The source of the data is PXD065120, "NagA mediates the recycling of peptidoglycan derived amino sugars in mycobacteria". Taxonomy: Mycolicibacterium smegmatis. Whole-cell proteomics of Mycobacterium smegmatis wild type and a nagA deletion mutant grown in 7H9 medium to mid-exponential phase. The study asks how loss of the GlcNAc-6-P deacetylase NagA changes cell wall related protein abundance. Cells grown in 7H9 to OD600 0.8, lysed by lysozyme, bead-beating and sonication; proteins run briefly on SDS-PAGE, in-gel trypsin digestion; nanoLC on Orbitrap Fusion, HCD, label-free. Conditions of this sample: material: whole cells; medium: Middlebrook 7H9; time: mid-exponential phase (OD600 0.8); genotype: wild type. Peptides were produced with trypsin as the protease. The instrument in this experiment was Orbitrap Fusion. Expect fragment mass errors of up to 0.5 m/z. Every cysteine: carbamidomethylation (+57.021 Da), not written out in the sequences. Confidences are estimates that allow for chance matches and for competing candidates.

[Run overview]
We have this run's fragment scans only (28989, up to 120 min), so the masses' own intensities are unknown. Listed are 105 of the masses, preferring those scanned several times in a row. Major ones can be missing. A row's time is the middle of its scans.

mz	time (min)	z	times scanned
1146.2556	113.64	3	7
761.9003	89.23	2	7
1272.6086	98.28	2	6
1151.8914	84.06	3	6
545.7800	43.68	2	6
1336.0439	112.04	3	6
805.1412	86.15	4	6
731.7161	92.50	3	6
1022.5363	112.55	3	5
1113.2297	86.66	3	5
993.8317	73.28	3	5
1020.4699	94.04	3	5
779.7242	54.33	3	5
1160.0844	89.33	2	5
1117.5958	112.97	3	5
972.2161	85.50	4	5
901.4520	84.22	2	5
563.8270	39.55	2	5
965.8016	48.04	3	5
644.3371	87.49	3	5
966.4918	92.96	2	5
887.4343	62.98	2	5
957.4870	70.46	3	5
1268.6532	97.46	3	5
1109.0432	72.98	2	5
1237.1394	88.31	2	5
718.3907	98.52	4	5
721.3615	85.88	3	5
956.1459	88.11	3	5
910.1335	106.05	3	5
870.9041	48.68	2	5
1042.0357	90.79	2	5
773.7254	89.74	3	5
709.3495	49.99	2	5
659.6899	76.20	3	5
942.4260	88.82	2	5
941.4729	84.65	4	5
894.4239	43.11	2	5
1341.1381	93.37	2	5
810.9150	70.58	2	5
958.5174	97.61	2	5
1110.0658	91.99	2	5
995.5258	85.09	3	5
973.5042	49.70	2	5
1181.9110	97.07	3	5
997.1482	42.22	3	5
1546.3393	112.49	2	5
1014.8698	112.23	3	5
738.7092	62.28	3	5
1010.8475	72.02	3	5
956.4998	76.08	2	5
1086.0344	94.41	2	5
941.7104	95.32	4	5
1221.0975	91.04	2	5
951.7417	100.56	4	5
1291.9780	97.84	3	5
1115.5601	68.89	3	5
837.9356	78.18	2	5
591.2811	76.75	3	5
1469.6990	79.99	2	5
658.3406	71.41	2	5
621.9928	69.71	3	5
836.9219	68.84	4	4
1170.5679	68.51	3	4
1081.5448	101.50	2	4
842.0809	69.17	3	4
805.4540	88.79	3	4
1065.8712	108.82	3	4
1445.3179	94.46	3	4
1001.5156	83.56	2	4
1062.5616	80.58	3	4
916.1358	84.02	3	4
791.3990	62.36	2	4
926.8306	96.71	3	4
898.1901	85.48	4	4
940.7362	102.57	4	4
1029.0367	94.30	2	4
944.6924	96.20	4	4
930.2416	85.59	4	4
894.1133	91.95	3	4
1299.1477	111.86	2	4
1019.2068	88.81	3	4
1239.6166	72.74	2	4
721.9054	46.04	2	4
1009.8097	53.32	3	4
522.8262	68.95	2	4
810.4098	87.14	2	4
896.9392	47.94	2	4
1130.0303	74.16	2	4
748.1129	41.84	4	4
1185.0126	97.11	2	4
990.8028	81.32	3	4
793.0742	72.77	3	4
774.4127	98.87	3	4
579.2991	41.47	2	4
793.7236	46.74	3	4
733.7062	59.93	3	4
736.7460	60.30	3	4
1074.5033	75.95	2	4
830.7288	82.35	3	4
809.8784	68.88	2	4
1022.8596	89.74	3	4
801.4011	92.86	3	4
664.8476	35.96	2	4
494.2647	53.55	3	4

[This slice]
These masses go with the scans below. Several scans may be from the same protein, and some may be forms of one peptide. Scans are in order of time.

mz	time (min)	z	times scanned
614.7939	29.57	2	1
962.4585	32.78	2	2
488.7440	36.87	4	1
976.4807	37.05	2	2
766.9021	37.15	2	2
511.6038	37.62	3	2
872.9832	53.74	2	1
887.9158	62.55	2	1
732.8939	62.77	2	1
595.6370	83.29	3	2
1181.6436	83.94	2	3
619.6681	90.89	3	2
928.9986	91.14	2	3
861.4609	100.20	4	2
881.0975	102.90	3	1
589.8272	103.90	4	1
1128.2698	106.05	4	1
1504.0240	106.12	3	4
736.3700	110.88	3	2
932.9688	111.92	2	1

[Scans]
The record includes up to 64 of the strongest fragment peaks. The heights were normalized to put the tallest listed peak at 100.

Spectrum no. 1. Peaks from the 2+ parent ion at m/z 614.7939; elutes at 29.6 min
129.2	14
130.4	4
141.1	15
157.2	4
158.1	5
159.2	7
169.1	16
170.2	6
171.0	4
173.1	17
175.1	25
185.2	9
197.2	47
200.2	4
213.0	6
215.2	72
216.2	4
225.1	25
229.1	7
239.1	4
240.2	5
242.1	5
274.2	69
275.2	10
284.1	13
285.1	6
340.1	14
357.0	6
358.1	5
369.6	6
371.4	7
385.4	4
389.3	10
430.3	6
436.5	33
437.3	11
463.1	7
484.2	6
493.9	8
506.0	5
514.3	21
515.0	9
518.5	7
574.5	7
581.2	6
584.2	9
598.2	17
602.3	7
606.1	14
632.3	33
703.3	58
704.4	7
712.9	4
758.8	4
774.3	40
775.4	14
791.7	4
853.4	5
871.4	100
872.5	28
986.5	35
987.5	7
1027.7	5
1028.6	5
Ion assignments:
m/z 157.2: y1-18
m/z 158.1: y1-17
m/z 175.1: y1
m/z 215.2: a2
m/z 225.1: b2-18
m/z 274.2: y2
m/z 340.1: b3-18
m/z 358.1: b3
m/z 389.3: y3
m/z 436.5: y8^2
m/z 606.1: p-18^2
m/z 632.3: y5
m/z 703.3: y6
m/z 704.4: y6 isotope
m/z 774.3: y7
m/z 775.4: y7 isotope
m/z 853.4: y8-18
m/z 871.4: y8
m/z 872.5: y8 isotope
m/z 986.5: y9
m/z 987.5: y9 isotope
What it could be: {"EIDPAANEDVR": 0.99}
From: Acyl-acyl-carrier protein desaturase DesA2 (desA2, I7GF12)

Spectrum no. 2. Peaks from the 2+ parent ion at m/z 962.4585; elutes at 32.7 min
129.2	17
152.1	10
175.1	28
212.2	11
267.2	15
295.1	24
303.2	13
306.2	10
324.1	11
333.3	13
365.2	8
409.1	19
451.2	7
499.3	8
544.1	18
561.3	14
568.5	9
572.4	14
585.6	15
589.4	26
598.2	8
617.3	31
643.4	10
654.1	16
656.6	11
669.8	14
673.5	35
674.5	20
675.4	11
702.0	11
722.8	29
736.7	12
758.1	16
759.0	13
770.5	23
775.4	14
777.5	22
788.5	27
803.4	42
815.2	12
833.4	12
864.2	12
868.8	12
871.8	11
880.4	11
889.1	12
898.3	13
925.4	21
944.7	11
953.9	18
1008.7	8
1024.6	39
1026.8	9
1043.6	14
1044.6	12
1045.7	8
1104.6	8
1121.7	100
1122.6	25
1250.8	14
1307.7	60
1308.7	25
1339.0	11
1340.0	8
Ion assignments:
m/z 175.1: y1
m/z 267.2: a2
m/z 295.1: b2
m/z 303.2: y2
m/z 409.1: b3
m/z 451.2: b8^2
m/z 561.3: y9^2
m/z 589.4: a5
m/z 617.3: b5
m/z 673.5: y5
m/z 722.8: y12^2
m/z 770.5: y6-18
m/z 775.4: a7
m/z 788.5: y6
m/z 803.4: b7
m/z 889.1: y15^2
m/z 925.4: y7
m/z 1024.6: y8
m/z 1104.6: y9-17
m/z 1121.7: y9
m/z 1122.6: y9 isotope
m/z 1250.8: y10
m/z 1307.7: y11
m/z 1308.7: y11 isotope
What it could be: {"FFNAHGEPVHDELQQR": 0.99}
From: Transcriptional regulator, DeoR family (MSMEI_5425, I7GEH3)

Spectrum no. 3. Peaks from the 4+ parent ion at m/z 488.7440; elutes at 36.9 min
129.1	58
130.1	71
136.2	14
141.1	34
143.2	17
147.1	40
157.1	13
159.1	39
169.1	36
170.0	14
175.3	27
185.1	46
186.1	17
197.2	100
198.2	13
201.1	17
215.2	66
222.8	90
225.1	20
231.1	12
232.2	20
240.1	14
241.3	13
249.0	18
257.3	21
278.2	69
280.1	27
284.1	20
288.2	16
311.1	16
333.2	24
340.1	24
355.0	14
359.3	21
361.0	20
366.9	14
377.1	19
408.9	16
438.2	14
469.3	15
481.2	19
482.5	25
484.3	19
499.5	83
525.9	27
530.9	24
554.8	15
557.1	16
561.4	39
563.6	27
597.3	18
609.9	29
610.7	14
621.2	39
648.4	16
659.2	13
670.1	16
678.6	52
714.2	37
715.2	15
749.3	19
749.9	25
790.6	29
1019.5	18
Ion assignments:
m/z 129.1: y1-18
m/z 147.1: y1
m/z 215.2: a2
m/z 225.1: b2-18
m/z 278.2: y2
m/z 340.1: b3-18
m/z 359.3: y3-18
m/z 377.1: y3
m/z 469.3: b9-18^2
m/z 484.3: p-18^4
m/z 499.5: y8^2
m/z 557.1: y9^2
m/z 597.3: b6
m/z 621.2: y10^2
m/z 678.6: y11^2
m/z 714.2: y12^2
m/z 749.3: y13^2
What it could be: {"EIDPAANEDVRVEHVMK": 0.99}
From: Acyl-acyl-carrier protein desaturase DesA2 (desA2, I7GF12)

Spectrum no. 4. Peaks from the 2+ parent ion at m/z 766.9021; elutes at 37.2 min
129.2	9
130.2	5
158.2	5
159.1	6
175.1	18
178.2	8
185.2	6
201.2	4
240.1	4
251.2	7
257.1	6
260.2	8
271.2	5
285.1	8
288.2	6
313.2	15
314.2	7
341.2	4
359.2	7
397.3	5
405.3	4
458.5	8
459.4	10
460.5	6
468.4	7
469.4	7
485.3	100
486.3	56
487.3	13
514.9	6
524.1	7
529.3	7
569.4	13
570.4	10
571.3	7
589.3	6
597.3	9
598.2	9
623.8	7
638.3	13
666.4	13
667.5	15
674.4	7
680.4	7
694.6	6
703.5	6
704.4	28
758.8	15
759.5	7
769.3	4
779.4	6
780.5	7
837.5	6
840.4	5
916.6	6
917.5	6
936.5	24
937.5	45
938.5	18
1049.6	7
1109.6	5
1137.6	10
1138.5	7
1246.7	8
Ion assignments:
m/z 158.2: y1-17
m/z 175.1: y1
m/z 260.2: a2
m/z 458.5: y4 or y8^2
m/z 529.3: y5
m/z 589.3: a5
m/z 666.4: y6
m/z 758.8: p-17^2
m/z 779.4: y7
m/z 916.6: y8
What it could be: {"WTAEEHLHAVALR": 0.90}
From: Acyl-acyl-carrier protein desaturase DesA2 (desA2, I7GF12)

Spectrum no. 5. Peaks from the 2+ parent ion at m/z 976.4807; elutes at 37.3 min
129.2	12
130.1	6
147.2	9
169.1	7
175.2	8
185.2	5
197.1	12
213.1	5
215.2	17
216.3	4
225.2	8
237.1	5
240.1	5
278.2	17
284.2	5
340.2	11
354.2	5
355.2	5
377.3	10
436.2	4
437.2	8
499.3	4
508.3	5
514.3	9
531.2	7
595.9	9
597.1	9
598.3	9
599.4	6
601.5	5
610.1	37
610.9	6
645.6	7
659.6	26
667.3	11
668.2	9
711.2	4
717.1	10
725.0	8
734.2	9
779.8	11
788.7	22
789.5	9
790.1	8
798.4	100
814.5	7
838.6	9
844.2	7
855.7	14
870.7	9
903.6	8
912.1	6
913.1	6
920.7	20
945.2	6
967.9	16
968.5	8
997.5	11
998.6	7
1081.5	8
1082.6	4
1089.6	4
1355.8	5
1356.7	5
The same neutral mass as scan 3, in a different charge state and at about the same time. Recurring here: that scan's y1, y2, y3 and y8^2.
Ion assignments:
m/z 129.2: y1-18
m/z 147.2: y1
m/z 215.2: a2
m/z 225.2: b2-18
m/z 278.2: y2
m/z 340.2: b3-18
m/z 377.3: y3
m/z 437.2: b4-18
m/z 499.3: y8^2
m/z 508.3: b5-18
m/z 514.3: y4
m/z 798.4: y14^2
m/z 855.7: y15^2
m/z 912.1: y16^2
m/z 967.9: p-18^2
m/z 997.5: y8
m/z 998.6: y8 isotope
m/z 1355.8: y11
m/z 1356.7: y11 isotope
What it could be: {"EIDPAANEDVRVEHVMK": 0.99}
From: Acyl-acyl-carrier protein desaturase DesA2 (desA2, I7GF12)

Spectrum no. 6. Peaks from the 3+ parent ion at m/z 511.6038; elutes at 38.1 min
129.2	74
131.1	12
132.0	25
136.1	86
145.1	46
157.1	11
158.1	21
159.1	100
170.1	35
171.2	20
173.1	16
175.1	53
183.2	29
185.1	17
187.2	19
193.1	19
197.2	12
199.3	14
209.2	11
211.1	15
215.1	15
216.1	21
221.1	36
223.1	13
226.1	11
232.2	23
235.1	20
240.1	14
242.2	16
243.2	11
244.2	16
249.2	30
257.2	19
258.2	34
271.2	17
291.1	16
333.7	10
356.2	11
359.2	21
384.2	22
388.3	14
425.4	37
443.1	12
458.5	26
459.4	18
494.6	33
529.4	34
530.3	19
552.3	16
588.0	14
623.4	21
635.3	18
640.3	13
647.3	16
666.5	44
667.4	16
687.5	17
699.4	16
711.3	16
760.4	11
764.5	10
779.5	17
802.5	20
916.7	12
The same neutral mass as scan 4, in a different charge state. Recurring here: that scan's y1, y5, y6, y7 and y8.
Ion assignments:
m/z 157.1: y1-18
m/z 158.1: y1-17
m/z 159.1: W immonium
m/z 175.1: y1
m/z 271.2: y2-17
m/z 333.7: y6^2
m/z 359.2: y3 or b3
m/z 425.4: b7-18^2
m/z 458.5: y4
m/z 529.4: y5
m/z 588.0: y10^2 or b10^2
m/z 623.4: y11^2 or b11^2
m/z 666.5: y6
m/z 667.4: y6 isotope
m/z 779.5: y7
m/z 916.7: y8
What it could be: {"WTAEEHLHAVALR": 0.99}
From: Acyl-acyl-carrier protein desaturase DesA2 (desA2, I7GF12)

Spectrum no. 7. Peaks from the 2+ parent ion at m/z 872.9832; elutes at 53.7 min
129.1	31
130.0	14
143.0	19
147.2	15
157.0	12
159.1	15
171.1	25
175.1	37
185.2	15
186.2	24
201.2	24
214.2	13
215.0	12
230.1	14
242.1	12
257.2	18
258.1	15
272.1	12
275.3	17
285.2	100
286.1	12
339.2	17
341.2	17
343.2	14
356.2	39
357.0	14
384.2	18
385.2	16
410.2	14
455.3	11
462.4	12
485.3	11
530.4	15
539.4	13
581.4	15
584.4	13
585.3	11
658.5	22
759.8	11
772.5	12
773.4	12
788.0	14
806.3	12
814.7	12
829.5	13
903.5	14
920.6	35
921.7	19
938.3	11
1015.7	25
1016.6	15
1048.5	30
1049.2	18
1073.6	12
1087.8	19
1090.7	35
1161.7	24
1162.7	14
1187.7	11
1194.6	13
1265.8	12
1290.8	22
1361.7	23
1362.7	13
Ion assignments:
m/z 129.1: y1-18
m/z 147.2: y1
m/z 171.1: b2
m/z 257.2: a3 or y2-18
m/z 275.3: y2
m/z 285.2: b3
m/z 356.2: a4
m/z 384.2: b4
m/z 455.3: b5
m/z 530.4: y5
m/z 581.4: y11^2
m/z 584.4: b6
m/z 658.5: y6
m/z 788.0: y15^2
m/z 920.6: y8
m/z 921.7: y8 isotope
m/z 1015.7: y9-18
m/z 1073.6: y10-17
m/z 1090.7: y10
m/z 1161.7: y11
m/z 1162.7: y11 isotope
m/z 1187.7: a12
m/z 1290.8: y12
m/z 1361.7: y13
m/z 1362.7: y13 isotope
What it could be: {"VANVAEAGIFDKAALQK": 0.99}
From: Acyl-acyl-carrier protein desaturase DesA2 (desA2, I7GF12)

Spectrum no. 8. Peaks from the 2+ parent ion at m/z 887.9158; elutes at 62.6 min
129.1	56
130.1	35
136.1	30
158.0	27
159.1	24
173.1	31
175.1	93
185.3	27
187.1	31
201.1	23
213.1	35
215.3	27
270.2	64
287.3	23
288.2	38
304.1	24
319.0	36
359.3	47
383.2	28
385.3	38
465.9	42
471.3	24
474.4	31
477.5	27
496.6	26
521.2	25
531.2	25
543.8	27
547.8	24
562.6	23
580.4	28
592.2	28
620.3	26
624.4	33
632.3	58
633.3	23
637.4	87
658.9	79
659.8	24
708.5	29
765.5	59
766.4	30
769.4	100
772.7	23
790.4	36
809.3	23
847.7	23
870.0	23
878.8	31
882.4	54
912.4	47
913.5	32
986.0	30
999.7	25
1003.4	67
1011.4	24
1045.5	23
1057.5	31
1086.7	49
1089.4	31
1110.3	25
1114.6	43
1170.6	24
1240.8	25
Ion assignments:
m/z 158.0: y1-17
m/z 175.1: y1
m/z 213.1: b2-18
m/z 359.3: y3
m/z 474.4: y4
m/z 531.2: y5
m/z 543.8: y10^2
m/z 632.3: y6
m/z 633.3: y6 isotope
m/z 658.9: y12^2
m/z 765.5: b14^2
m/z 769.4: y7
m/z 878.8: p-18^2
m/z 882.4: y8
m/z 1086.7: y10
What it could be: {"ETIDDDGFLHTGDLAR": 0.99}
From: 4-coumarate CoA ligase (MSMEI_2300, I7FB52)

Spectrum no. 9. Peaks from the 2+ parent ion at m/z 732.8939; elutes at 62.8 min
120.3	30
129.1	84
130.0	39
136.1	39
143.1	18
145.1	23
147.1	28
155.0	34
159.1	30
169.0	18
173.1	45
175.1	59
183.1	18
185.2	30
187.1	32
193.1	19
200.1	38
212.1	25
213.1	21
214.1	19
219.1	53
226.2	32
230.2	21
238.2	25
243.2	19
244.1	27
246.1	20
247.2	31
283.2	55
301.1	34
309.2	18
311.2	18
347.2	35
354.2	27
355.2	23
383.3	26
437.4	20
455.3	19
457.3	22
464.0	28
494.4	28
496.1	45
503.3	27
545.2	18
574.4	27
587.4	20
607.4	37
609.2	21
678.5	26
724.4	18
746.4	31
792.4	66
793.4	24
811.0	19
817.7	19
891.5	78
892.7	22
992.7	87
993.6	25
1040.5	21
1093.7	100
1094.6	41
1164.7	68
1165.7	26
Ion assignments:
m/z 120.3: F immonium
m/z 129.1: b2
m/z 175.1: y1
m/z 200.1: b3
m/z 246.1: y2
m/z 283.2: b4-18
m/z 301.1: b4
m/z 347.2: y3
m/z 354.2: b5-18
m/z 455.3: b6-18
m/z 494.4: y4
m/z 574.4: b7
m/z 607.4: y5
m/z 678.5: y6
m/z 792.4: y7
m/z 793.4: y7 isotope
m/z 891.5: y8
m/z 892.7: y8 isotope
m/z 992.7: y9
m/z 993.6: y9 isotope
m/z 1093.7: y10
m/z 1094.6: y10 isotope
m/z 1164.7: y11
m/z 1165.7: y11 isotope
What it could be: {"AGATATTVNALFTAR": 0.99}
From: 4-coumarate CoA ligase (MSMEI_2300, I7FB52)

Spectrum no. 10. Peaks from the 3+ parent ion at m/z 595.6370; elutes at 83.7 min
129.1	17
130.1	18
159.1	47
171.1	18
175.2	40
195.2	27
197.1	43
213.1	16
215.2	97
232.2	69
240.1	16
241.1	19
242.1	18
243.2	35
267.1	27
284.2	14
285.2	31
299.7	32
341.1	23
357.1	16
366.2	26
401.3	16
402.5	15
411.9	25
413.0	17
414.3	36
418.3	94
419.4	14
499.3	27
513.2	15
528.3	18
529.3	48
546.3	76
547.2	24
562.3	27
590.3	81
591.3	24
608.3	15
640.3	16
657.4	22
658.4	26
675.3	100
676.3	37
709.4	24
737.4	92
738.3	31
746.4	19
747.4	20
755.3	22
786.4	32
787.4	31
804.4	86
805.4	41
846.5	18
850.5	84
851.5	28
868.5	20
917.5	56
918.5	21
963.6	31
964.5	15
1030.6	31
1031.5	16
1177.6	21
Ion assignments:
m/z 159.1: W immonium
m/z 175.2: y1
m/z 215.2: a2
m/z 232.2: y2
m/z 243.2: b2
m/z 401.3: y3-17
m/z 418.3: y3
m/z 419.4: y3 isotope
m/z 528.3: y4-18
m/z 546.3: y4
m/z 547.2: y4 isotope
m/z 608.3: b5
m/z 675.3: y5
m/z 676.3: y5 isotope
m/z 737.4: b6-18
m/z 738.3: b6-18 isotope
m/z 755.3: b6
m/z 804.4: y6
m/z 805.4: y6 isotope
m/z 868.5: b7
m/z 917.5: y7
m/z 918.5: y7 isotope
m/z 1030.6: y8
m/z 1031.5: y8 isotope
m/z 1177.6: y9
What it could be: {"ELVEHFILEEQWGR": 0.99}
From: Acyl-acyl-carrier protein desaturase DesA2 (desA2, I7GF12)

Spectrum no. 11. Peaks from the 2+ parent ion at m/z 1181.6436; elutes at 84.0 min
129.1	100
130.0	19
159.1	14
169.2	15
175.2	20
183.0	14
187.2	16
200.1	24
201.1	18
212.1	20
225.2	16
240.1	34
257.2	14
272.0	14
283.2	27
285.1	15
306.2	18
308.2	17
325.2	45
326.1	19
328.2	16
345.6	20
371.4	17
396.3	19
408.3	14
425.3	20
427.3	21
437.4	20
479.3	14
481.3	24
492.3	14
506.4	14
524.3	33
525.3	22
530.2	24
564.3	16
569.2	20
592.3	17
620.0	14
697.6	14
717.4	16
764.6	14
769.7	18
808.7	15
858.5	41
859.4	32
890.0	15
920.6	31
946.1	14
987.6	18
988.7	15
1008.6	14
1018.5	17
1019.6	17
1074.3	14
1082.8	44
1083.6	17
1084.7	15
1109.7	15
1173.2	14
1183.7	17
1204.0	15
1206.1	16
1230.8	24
Ion assignments:
m/z 175.2: y1
m/z 183.0: b2-17
m/z 200.1: b2
m/z 306.2: y2
m/z 328.2: b3
m/z 408.3: b4-17
m/z 425.3: b4
m/z 492.3: y4
m/z 506.4: b5-18
m/z 524.3: b5
m/z 717.4: b7-18
m/z 858.5: y8
m/z 987.6: y9
What it could be: {"AQKPVPNALTLELEPVVAGEMR": 0.90}
From: Acyl-acyl-carrier protein desaturase DesA2 (desA2, I7GF12)

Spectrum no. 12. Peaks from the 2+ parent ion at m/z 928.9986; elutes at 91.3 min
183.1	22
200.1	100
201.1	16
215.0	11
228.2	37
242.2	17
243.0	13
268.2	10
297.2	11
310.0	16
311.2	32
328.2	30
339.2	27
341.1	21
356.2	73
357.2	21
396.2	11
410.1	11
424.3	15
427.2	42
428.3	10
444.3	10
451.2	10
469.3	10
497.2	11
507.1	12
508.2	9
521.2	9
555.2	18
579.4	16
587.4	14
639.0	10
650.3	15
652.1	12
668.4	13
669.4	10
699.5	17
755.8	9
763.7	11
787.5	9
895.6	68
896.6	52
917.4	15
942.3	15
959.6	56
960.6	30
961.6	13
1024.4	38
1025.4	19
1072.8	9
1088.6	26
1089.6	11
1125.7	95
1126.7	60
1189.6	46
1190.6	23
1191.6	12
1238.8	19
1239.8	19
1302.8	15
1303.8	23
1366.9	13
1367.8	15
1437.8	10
Ion assignments:
m/z 200.1: a2
m/z 215.0: y2-17
m/z 228.2: b2
m/z 328.2: a3
m/z 339.2: b3-17
m/z 356.2: b3
m/z 357.2: b3 isotope
m/z 410.1: b4-17
m/z 427.2: b4
m/z 428.3: b4 isotope
m/z 555.2: b5
m/z 579.4: y5
m/z 650.3: y6
m/z 652.1: y12^2
m/z 668.4: b6
m/z 959.6: y9
m/z 960.6: y9 isotope
m/z 1088.6: y10
m/z 1089.6: y10 isotope
m/z 1189.6: y11
m/z 1190.6: y11 isotope
m/z 1302.8: y12
What it could be: {"NLQAQITEPVLASLM[Oxidation]GR": 0.99}
From: Acyl-acyl-carrier protein desaturase DesA2 (desA2, I7GF12)

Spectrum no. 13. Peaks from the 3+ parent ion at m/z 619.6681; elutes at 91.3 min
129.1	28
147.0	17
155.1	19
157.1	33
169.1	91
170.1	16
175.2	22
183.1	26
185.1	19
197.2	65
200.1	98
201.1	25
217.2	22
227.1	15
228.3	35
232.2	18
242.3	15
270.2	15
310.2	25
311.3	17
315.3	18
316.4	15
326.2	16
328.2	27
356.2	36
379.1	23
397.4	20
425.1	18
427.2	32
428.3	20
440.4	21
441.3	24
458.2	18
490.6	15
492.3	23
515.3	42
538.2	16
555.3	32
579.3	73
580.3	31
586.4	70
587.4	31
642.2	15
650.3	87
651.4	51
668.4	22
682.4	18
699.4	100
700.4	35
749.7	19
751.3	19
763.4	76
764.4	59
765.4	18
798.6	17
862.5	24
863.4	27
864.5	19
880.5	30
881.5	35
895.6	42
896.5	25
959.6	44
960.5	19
Same neutral mass as scan 12, in a different charge state and at about the same time. The peaks in common include scan 12's b2, b3, b4, b5, b6, y5, y6 and y9.
Ion assignments:
m/z 157.1: y1-18
m/z 175.2: y1
m/z 200.1: a2
m/z 228.3: b2
m/z 232.2: y2
m/z 328.2: a3
m/z 356.2: b3
m/z 379.1: y3
m/z 427.2: b4
m/z 492.3: y4
m/z 555.3: b5
m/z 579.3: y5
m/z 580.3: y5 isotope
m/z 650.3: y6
m/z 668.4: b6
m/z 763.4: y7
m/z 862.5: y8
m/z 959.6: y9
m/z 960.5: y9 isotope
What it could be: {"NLQAQITEPVLASLM[Oxidation]GR": 0.99}
From: Acyl-acyl-carrier protein desaturase DesA2 (desA2, I7GF12)

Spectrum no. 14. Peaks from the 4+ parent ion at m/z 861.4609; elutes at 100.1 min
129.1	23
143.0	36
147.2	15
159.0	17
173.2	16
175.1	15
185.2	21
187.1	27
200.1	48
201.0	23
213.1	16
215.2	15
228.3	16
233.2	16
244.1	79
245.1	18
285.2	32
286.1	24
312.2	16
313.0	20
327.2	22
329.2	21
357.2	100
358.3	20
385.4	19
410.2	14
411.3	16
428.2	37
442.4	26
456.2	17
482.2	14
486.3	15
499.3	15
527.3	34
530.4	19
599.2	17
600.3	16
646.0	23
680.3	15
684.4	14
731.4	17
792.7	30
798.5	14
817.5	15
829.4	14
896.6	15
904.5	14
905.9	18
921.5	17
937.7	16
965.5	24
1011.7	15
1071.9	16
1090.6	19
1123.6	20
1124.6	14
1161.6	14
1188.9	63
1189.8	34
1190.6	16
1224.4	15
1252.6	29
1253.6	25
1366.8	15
Against scan 7, the neutral mass is about 1697.86 Da heavier. Recurring here: scan 7's y1, y5, y10 and y11.
Ion assignments:
m/z 129.1: y1-18
m/z 143.0: b2
m/z 147.2: y1
m/z 200.1: b3
m/z 285.2: a4
m/z 410.2: b5-18
m/z 428.2: b5
m/z 527.3: b6
m/z 530.4: y5
m/z 646.0: y12^2
m/z 1090.6: y10
m/z 1161.6: y11
m/z 1188.9: y22^2
m/z 1224.4: y23^2
What it could be: {"AAGLDVIGADIAPYQDKVANVAEAGIFDKAALQK": 0.90}
From: Acyl-acyl-carrier protein desaturase DesA2 (desA2, I7GF12)

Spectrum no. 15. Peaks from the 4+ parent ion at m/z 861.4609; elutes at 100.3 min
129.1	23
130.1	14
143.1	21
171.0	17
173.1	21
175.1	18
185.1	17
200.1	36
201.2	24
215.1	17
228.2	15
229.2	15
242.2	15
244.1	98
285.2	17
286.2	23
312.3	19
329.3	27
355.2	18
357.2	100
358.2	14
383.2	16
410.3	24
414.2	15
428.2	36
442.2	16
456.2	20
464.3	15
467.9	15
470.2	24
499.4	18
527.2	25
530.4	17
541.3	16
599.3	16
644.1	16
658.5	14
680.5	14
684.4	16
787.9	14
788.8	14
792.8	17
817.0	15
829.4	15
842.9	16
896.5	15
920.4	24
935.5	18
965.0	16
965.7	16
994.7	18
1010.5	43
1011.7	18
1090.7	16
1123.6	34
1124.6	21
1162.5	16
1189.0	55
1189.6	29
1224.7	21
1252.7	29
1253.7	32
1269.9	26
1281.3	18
Same precursor as scan 14 and at about the same time. Recurring here: that scan's b2, b3, b5, b6, y5, y10 and y22^2.
Ion assignments:
m/z 129.1: y1-18
m/z 143.1: b2
m/z 200.1: b3
m/z 285.2: a4
m/z 410.3: b5-18
m/z 428.2: b5
m/z 442.2: y4-17 or b10^2
m/z 527.2: b6
m/z 530.4: y5
m/z 658.5: y6
m/z 787.9: y15^2
m/z 994.7: y19^2
m/z 1090.7: y10
m/z 1189.0: y22^2
What it could be: {"AAGLDVIGADIAPYQDKVANVAEAGIFDKAALQK": 0.90}
From: Acyl-acyl-carrier protein desaturase DesA2 (desA2, I7GF12)

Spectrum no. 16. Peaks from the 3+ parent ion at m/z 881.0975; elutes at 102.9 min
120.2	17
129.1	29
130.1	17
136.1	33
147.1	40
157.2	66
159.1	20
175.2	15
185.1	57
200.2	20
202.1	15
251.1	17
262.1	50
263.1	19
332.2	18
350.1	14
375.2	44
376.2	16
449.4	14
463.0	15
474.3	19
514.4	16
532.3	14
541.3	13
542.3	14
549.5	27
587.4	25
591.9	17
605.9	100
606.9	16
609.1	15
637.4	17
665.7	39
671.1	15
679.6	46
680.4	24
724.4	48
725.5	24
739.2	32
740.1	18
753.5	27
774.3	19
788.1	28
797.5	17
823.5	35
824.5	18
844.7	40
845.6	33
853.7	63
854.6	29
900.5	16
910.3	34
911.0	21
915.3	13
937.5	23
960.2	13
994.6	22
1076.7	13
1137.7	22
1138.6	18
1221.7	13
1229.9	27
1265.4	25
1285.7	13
Ion assignments:
m/z 120.2: F immonium
m/z 129.1: y1-18
m/z 136.1: Y immonium
m/z 147.1: y1
m/z 157.2: a2
m/z 185.1: b2
m/z 262.1: y2
m/z 375.2: y3
m/z 376.2: y3 isotope
m/z 474.3: y4
m/z 541.3: b9^2
m/z 605.9: b10^2
m/z 637.4: y5
m/z 679.6: b11^2
m/z 724.4: y6
m/z 725.5: y6 isotope
m/z 797.5: b7-18
m/z 823.5: y7
m/z 824.5: y7 isotope
m/z 853.7: b14^2
m/z 910.3: b15^2
m/z 1137.7: y10
m/z 1138.6: y10 isotope
What it could be: {"IATDEERHEEFFSNLVSYVLDK": 0.99}
From: Acyl-acyl-carrier protein desaturase DesA2 (desA2, I7GF12)

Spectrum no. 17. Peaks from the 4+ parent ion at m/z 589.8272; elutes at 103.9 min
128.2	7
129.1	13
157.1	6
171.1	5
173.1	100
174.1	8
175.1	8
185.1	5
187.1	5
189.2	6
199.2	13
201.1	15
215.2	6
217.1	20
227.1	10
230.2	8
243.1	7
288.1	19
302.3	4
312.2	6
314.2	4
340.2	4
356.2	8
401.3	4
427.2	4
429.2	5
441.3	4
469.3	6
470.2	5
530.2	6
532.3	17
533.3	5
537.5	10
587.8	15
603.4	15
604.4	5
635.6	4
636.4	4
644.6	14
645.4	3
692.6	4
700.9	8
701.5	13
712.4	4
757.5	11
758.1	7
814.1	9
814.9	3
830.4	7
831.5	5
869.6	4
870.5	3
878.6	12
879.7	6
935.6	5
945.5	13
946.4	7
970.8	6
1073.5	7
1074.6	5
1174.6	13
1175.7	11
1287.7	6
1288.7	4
Ion assignments:
m/z 173.1: a2
m/z 175.1: y1
m/z 201.1: b2
m/z 312.2: y2
m/z 532.3: y4
m/z 533.3: y4 isotope
m/z 537.5: y9^2
m/z 587.8: y10^2
m/z 603.4: y5
m/z 604.4: y5 isotope
m/z 644.6: y11^2
m/z 700.9: y12^2
m/z 712.4: b7-18
m/z 757.5: y13^2
m/z 814.1: y14^2
m/z 830.4: y7
m/z 831.5: y7 isotope
m/z 878.6: y15^2
m/z 945.5: y8
m/z 946.4: y8 isotope
m/z 970.8: y17^2
m/z 1073.5: y9
m/z 1074.6: y9 isotope
m/z 1174.6: y10
m/z 1175.7: y10 isotope
m/z 1287.7: y11
m/z 1288.7: y11 isotope
What it could be: {"SITDALEILLITKDNLAGYHR": 0.99}
From: Acyl-acyl-carrier protein desaturase DesA2 (desA2, I7GF12)

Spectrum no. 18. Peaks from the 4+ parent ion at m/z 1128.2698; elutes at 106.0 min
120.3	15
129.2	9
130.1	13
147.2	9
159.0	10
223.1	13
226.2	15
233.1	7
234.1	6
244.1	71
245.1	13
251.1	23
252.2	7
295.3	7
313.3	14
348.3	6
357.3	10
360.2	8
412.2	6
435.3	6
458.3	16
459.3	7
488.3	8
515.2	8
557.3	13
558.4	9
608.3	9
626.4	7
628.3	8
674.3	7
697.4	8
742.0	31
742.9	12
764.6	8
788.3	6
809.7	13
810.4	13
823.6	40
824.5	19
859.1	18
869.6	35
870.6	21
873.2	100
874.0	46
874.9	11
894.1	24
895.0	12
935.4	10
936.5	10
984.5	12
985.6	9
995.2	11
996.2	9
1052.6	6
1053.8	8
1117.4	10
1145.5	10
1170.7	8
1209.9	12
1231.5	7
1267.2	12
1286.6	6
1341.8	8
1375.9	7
Ion assignments:
m/z 130.1: y1-17
m/z 147.2: y1
m/z 159.0: W immonium
m/z 223.1: a2
m/z 226.2: y2-18
m/z 233.1: b2-18
m/z 244.1: y2
m/z 251.1: b2
m/z 348.3: b3-18
m/z 357.3: y3
m/z 458.3: y4
m/z 459.3: y4 isotope
m/z 557.3: y5
m/z 697.4: b6
m/z 742.0: b12^2
m/z 810.4: b7
m/z 823.6: b13^2
m/z 869.6: y8
m/z 870.6: y8 isotope
m/z 873.2: b14^2
m/z 984.5: y9
m/z 985.6: y9 isotope
m/z 995.2: b16^2
m/z 1052.6: b17^2
m/z 1170.7: y10
m/z 1209.9: b20^2
What it could be: {"HLDSEDLWYAHDYVPFDQGENFAFLGGTDWDPSQVTLPK": 0.99}
From: Acyl-acyl-carrier protein desaturase DesA2 (desA2, I7GF12)

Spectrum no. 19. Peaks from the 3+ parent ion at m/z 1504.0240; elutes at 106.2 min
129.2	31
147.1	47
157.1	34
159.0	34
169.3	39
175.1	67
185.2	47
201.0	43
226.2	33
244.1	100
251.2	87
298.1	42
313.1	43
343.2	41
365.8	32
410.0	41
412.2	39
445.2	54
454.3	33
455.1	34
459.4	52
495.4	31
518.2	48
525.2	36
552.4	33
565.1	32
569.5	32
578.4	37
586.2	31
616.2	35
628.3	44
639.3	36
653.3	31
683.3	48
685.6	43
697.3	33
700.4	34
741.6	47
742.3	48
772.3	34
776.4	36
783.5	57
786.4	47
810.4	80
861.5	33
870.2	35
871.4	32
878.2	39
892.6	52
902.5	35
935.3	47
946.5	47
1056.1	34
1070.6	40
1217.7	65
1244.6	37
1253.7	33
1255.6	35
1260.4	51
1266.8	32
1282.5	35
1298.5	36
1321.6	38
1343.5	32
Same neutral mass as scan 18, in a different charge state and at about the same time. Shared peaks include scan 18's b2, b6, b7, y1 and y2.
Ion assignments:
m/z 147.1: y1
m/z 159.0: W immonium
m/z 244.1: y2
m/z 251.2: b2
m/z 685.6: y6
m/z 697.3: b6
m/z 810.4: b7
m/z 1266.8: b21^2
What it could be: {"HLDSEDLWYAHDYVPFDQGENFAFLGGTDWDPSQVTLPK": 0.90}
From: Acyl-acyl-carrier protein desaturase DesA2 (desA2, I7GF12)

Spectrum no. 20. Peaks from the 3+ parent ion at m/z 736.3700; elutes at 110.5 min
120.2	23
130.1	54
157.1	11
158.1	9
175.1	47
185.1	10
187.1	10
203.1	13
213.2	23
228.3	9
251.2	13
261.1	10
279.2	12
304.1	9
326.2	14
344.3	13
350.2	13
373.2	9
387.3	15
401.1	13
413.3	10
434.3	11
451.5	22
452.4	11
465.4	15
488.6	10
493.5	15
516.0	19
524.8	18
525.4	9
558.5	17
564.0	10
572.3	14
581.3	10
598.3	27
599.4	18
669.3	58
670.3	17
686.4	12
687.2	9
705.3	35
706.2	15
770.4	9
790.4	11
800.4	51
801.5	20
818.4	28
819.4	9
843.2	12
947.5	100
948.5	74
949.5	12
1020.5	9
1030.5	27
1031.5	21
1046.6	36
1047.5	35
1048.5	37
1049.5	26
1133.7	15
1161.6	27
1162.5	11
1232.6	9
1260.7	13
Ion assignments:
m/z 120.2: F immonium
m/z 157.1: y1-18
m/z 175.1: y1
m/z 187.1: b2
m/z 304.1: y2
m/z 326.2: b3-17
m/z 434.3: y3-17
m/z 516.0: b9-18^2
m/z 524.8: b9^2
m/z 581.3: b10^2 or y4-17
m/z 598.3: y4
m/z 669.3: y5
m/z 670.3: y5 isotope
m/z 705.3: b6
m/z 706.2: b6 isotope
m/z 770.4: b13^2
m/z 790.4: a7
m/z 800.4: y6
m/z 801.5: y6 isotope
m/z 818.4: b7
m/z 819.4: b7 isotope
m/z 947.5: y7 or b8
m/z 1046.6: y8
m/z 1048.5: b9
m/z 1049.5: b9 isotope
m/z 1161.6: b10
m/z 1162.5: b10 isotope
m/z 1260.7: y10 or b11
What it could be: {"ADRFSQIETLVFMAFFER": 0.99}
From: Acyl-acyl-carrier protein desaturase DesA2 (desA2, I7GF12)

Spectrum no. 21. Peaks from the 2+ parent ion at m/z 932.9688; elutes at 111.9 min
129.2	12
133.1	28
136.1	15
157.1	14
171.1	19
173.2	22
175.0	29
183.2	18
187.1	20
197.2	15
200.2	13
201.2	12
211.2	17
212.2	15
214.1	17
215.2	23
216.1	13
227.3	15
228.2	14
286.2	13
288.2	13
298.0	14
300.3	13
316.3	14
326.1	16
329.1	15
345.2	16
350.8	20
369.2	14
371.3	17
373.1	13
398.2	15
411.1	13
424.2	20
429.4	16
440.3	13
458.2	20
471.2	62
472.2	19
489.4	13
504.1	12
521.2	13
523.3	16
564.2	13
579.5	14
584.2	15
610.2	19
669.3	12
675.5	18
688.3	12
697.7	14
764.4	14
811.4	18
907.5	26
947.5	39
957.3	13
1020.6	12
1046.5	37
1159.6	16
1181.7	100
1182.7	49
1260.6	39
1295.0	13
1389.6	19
Compared with scan 20, the neutral mass is about 342.17 Da lighter. The peaks in common include scan 20's y1, y5 and y8.
Ion assignments:
m/z 157.1: y1-18
m/z 175.0: y1
m/z 345.2: b3-18
m/z 458.2: b4-18
m/z 669.3: y5
m/z 688.3: b6-18
m/z 947.5: y7
m/z 1046.5: y8
m/z 1159.6: y9
m/z 1260.6: y10
m/z 1389.6: y11
What it could be: {"FSQIETLVFMAFFER": 0.99}
From: Acyl-acyl-carrier protein desaturase DesA2 (desA2, I7GF12)

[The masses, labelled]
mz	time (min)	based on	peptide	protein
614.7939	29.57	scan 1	EIDPAANEDVR	desA2
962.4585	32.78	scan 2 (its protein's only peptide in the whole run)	FFNAHGEPVHDELQQR	Transcriptional regulator, DeoR family (I7GEH3) (rests on one peptide)
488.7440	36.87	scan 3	EIDPAANEDVRVEHVMK	desA2
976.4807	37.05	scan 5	EIDPAANEDVRVEHVMK	desA2
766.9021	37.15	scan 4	WTAEEHLHAVALR	desA2
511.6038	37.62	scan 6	WTAEEHLHAVALR	desA2
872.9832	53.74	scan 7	VANVAEAGIFDKAALQK	desA2
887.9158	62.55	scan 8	ETIDDDGFLHTGDLAR	4-coumarate CoA ligase (I7FB52)
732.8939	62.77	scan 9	AGATATTVNALFTAR	4-coumarate CoA ligase (I7FB52)
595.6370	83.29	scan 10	ELVEHFILEEQWGR	desA2
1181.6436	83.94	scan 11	AQKPVPNALTLELEPVVAGEMR	desA2
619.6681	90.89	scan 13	NLQAQITEPVLASLM[Oxidation]GR	desA2
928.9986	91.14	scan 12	NLQAQITEPVLASLM[Oxidation]GR	desA2
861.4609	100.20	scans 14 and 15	AAGLDVIGADIAPYQDKVANVAEAGIFDKAALQK	desA2
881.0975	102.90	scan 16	IATDEERHEEFFSNLVSYVLDK	desA2
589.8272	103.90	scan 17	SITDALEILLITKDNLAGYHR	desA2
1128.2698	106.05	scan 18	HLDSEDLWYAHDYVPFDQGENFAFLGGTDWDPSQVTLPK	desA2
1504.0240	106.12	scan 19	HLDSEDLWYAHDYVPFDQGENFAFLGGTDWDPSQVTLPK	desA2
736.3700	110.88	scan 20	ADRFSQIETLVFMAFFER	desA2
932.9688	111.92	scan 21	FSQIETLVFMAFFER	desA2

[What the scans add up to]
- Scans 1, 3, 4, 5, 6, 7, 10, 11, 12, 13, 14, 15, 16, 17, 18, 19, 20 and 21: 13 peptides of Acyl-acyl-carrier protein desaturase DesA2 (desA2, I7GF12). These scans cover residues 2-23, 25-98, 103-115, 123-139, 143-160, 168-206 and 219-252 of its 275 residues.
- Scans 8 and 9: 2 peptides of 4-coumarate CoA ligase (MSMEI_2300, I7FB52). These scans cover residues 91-105 and 396-411 of its 524 residues.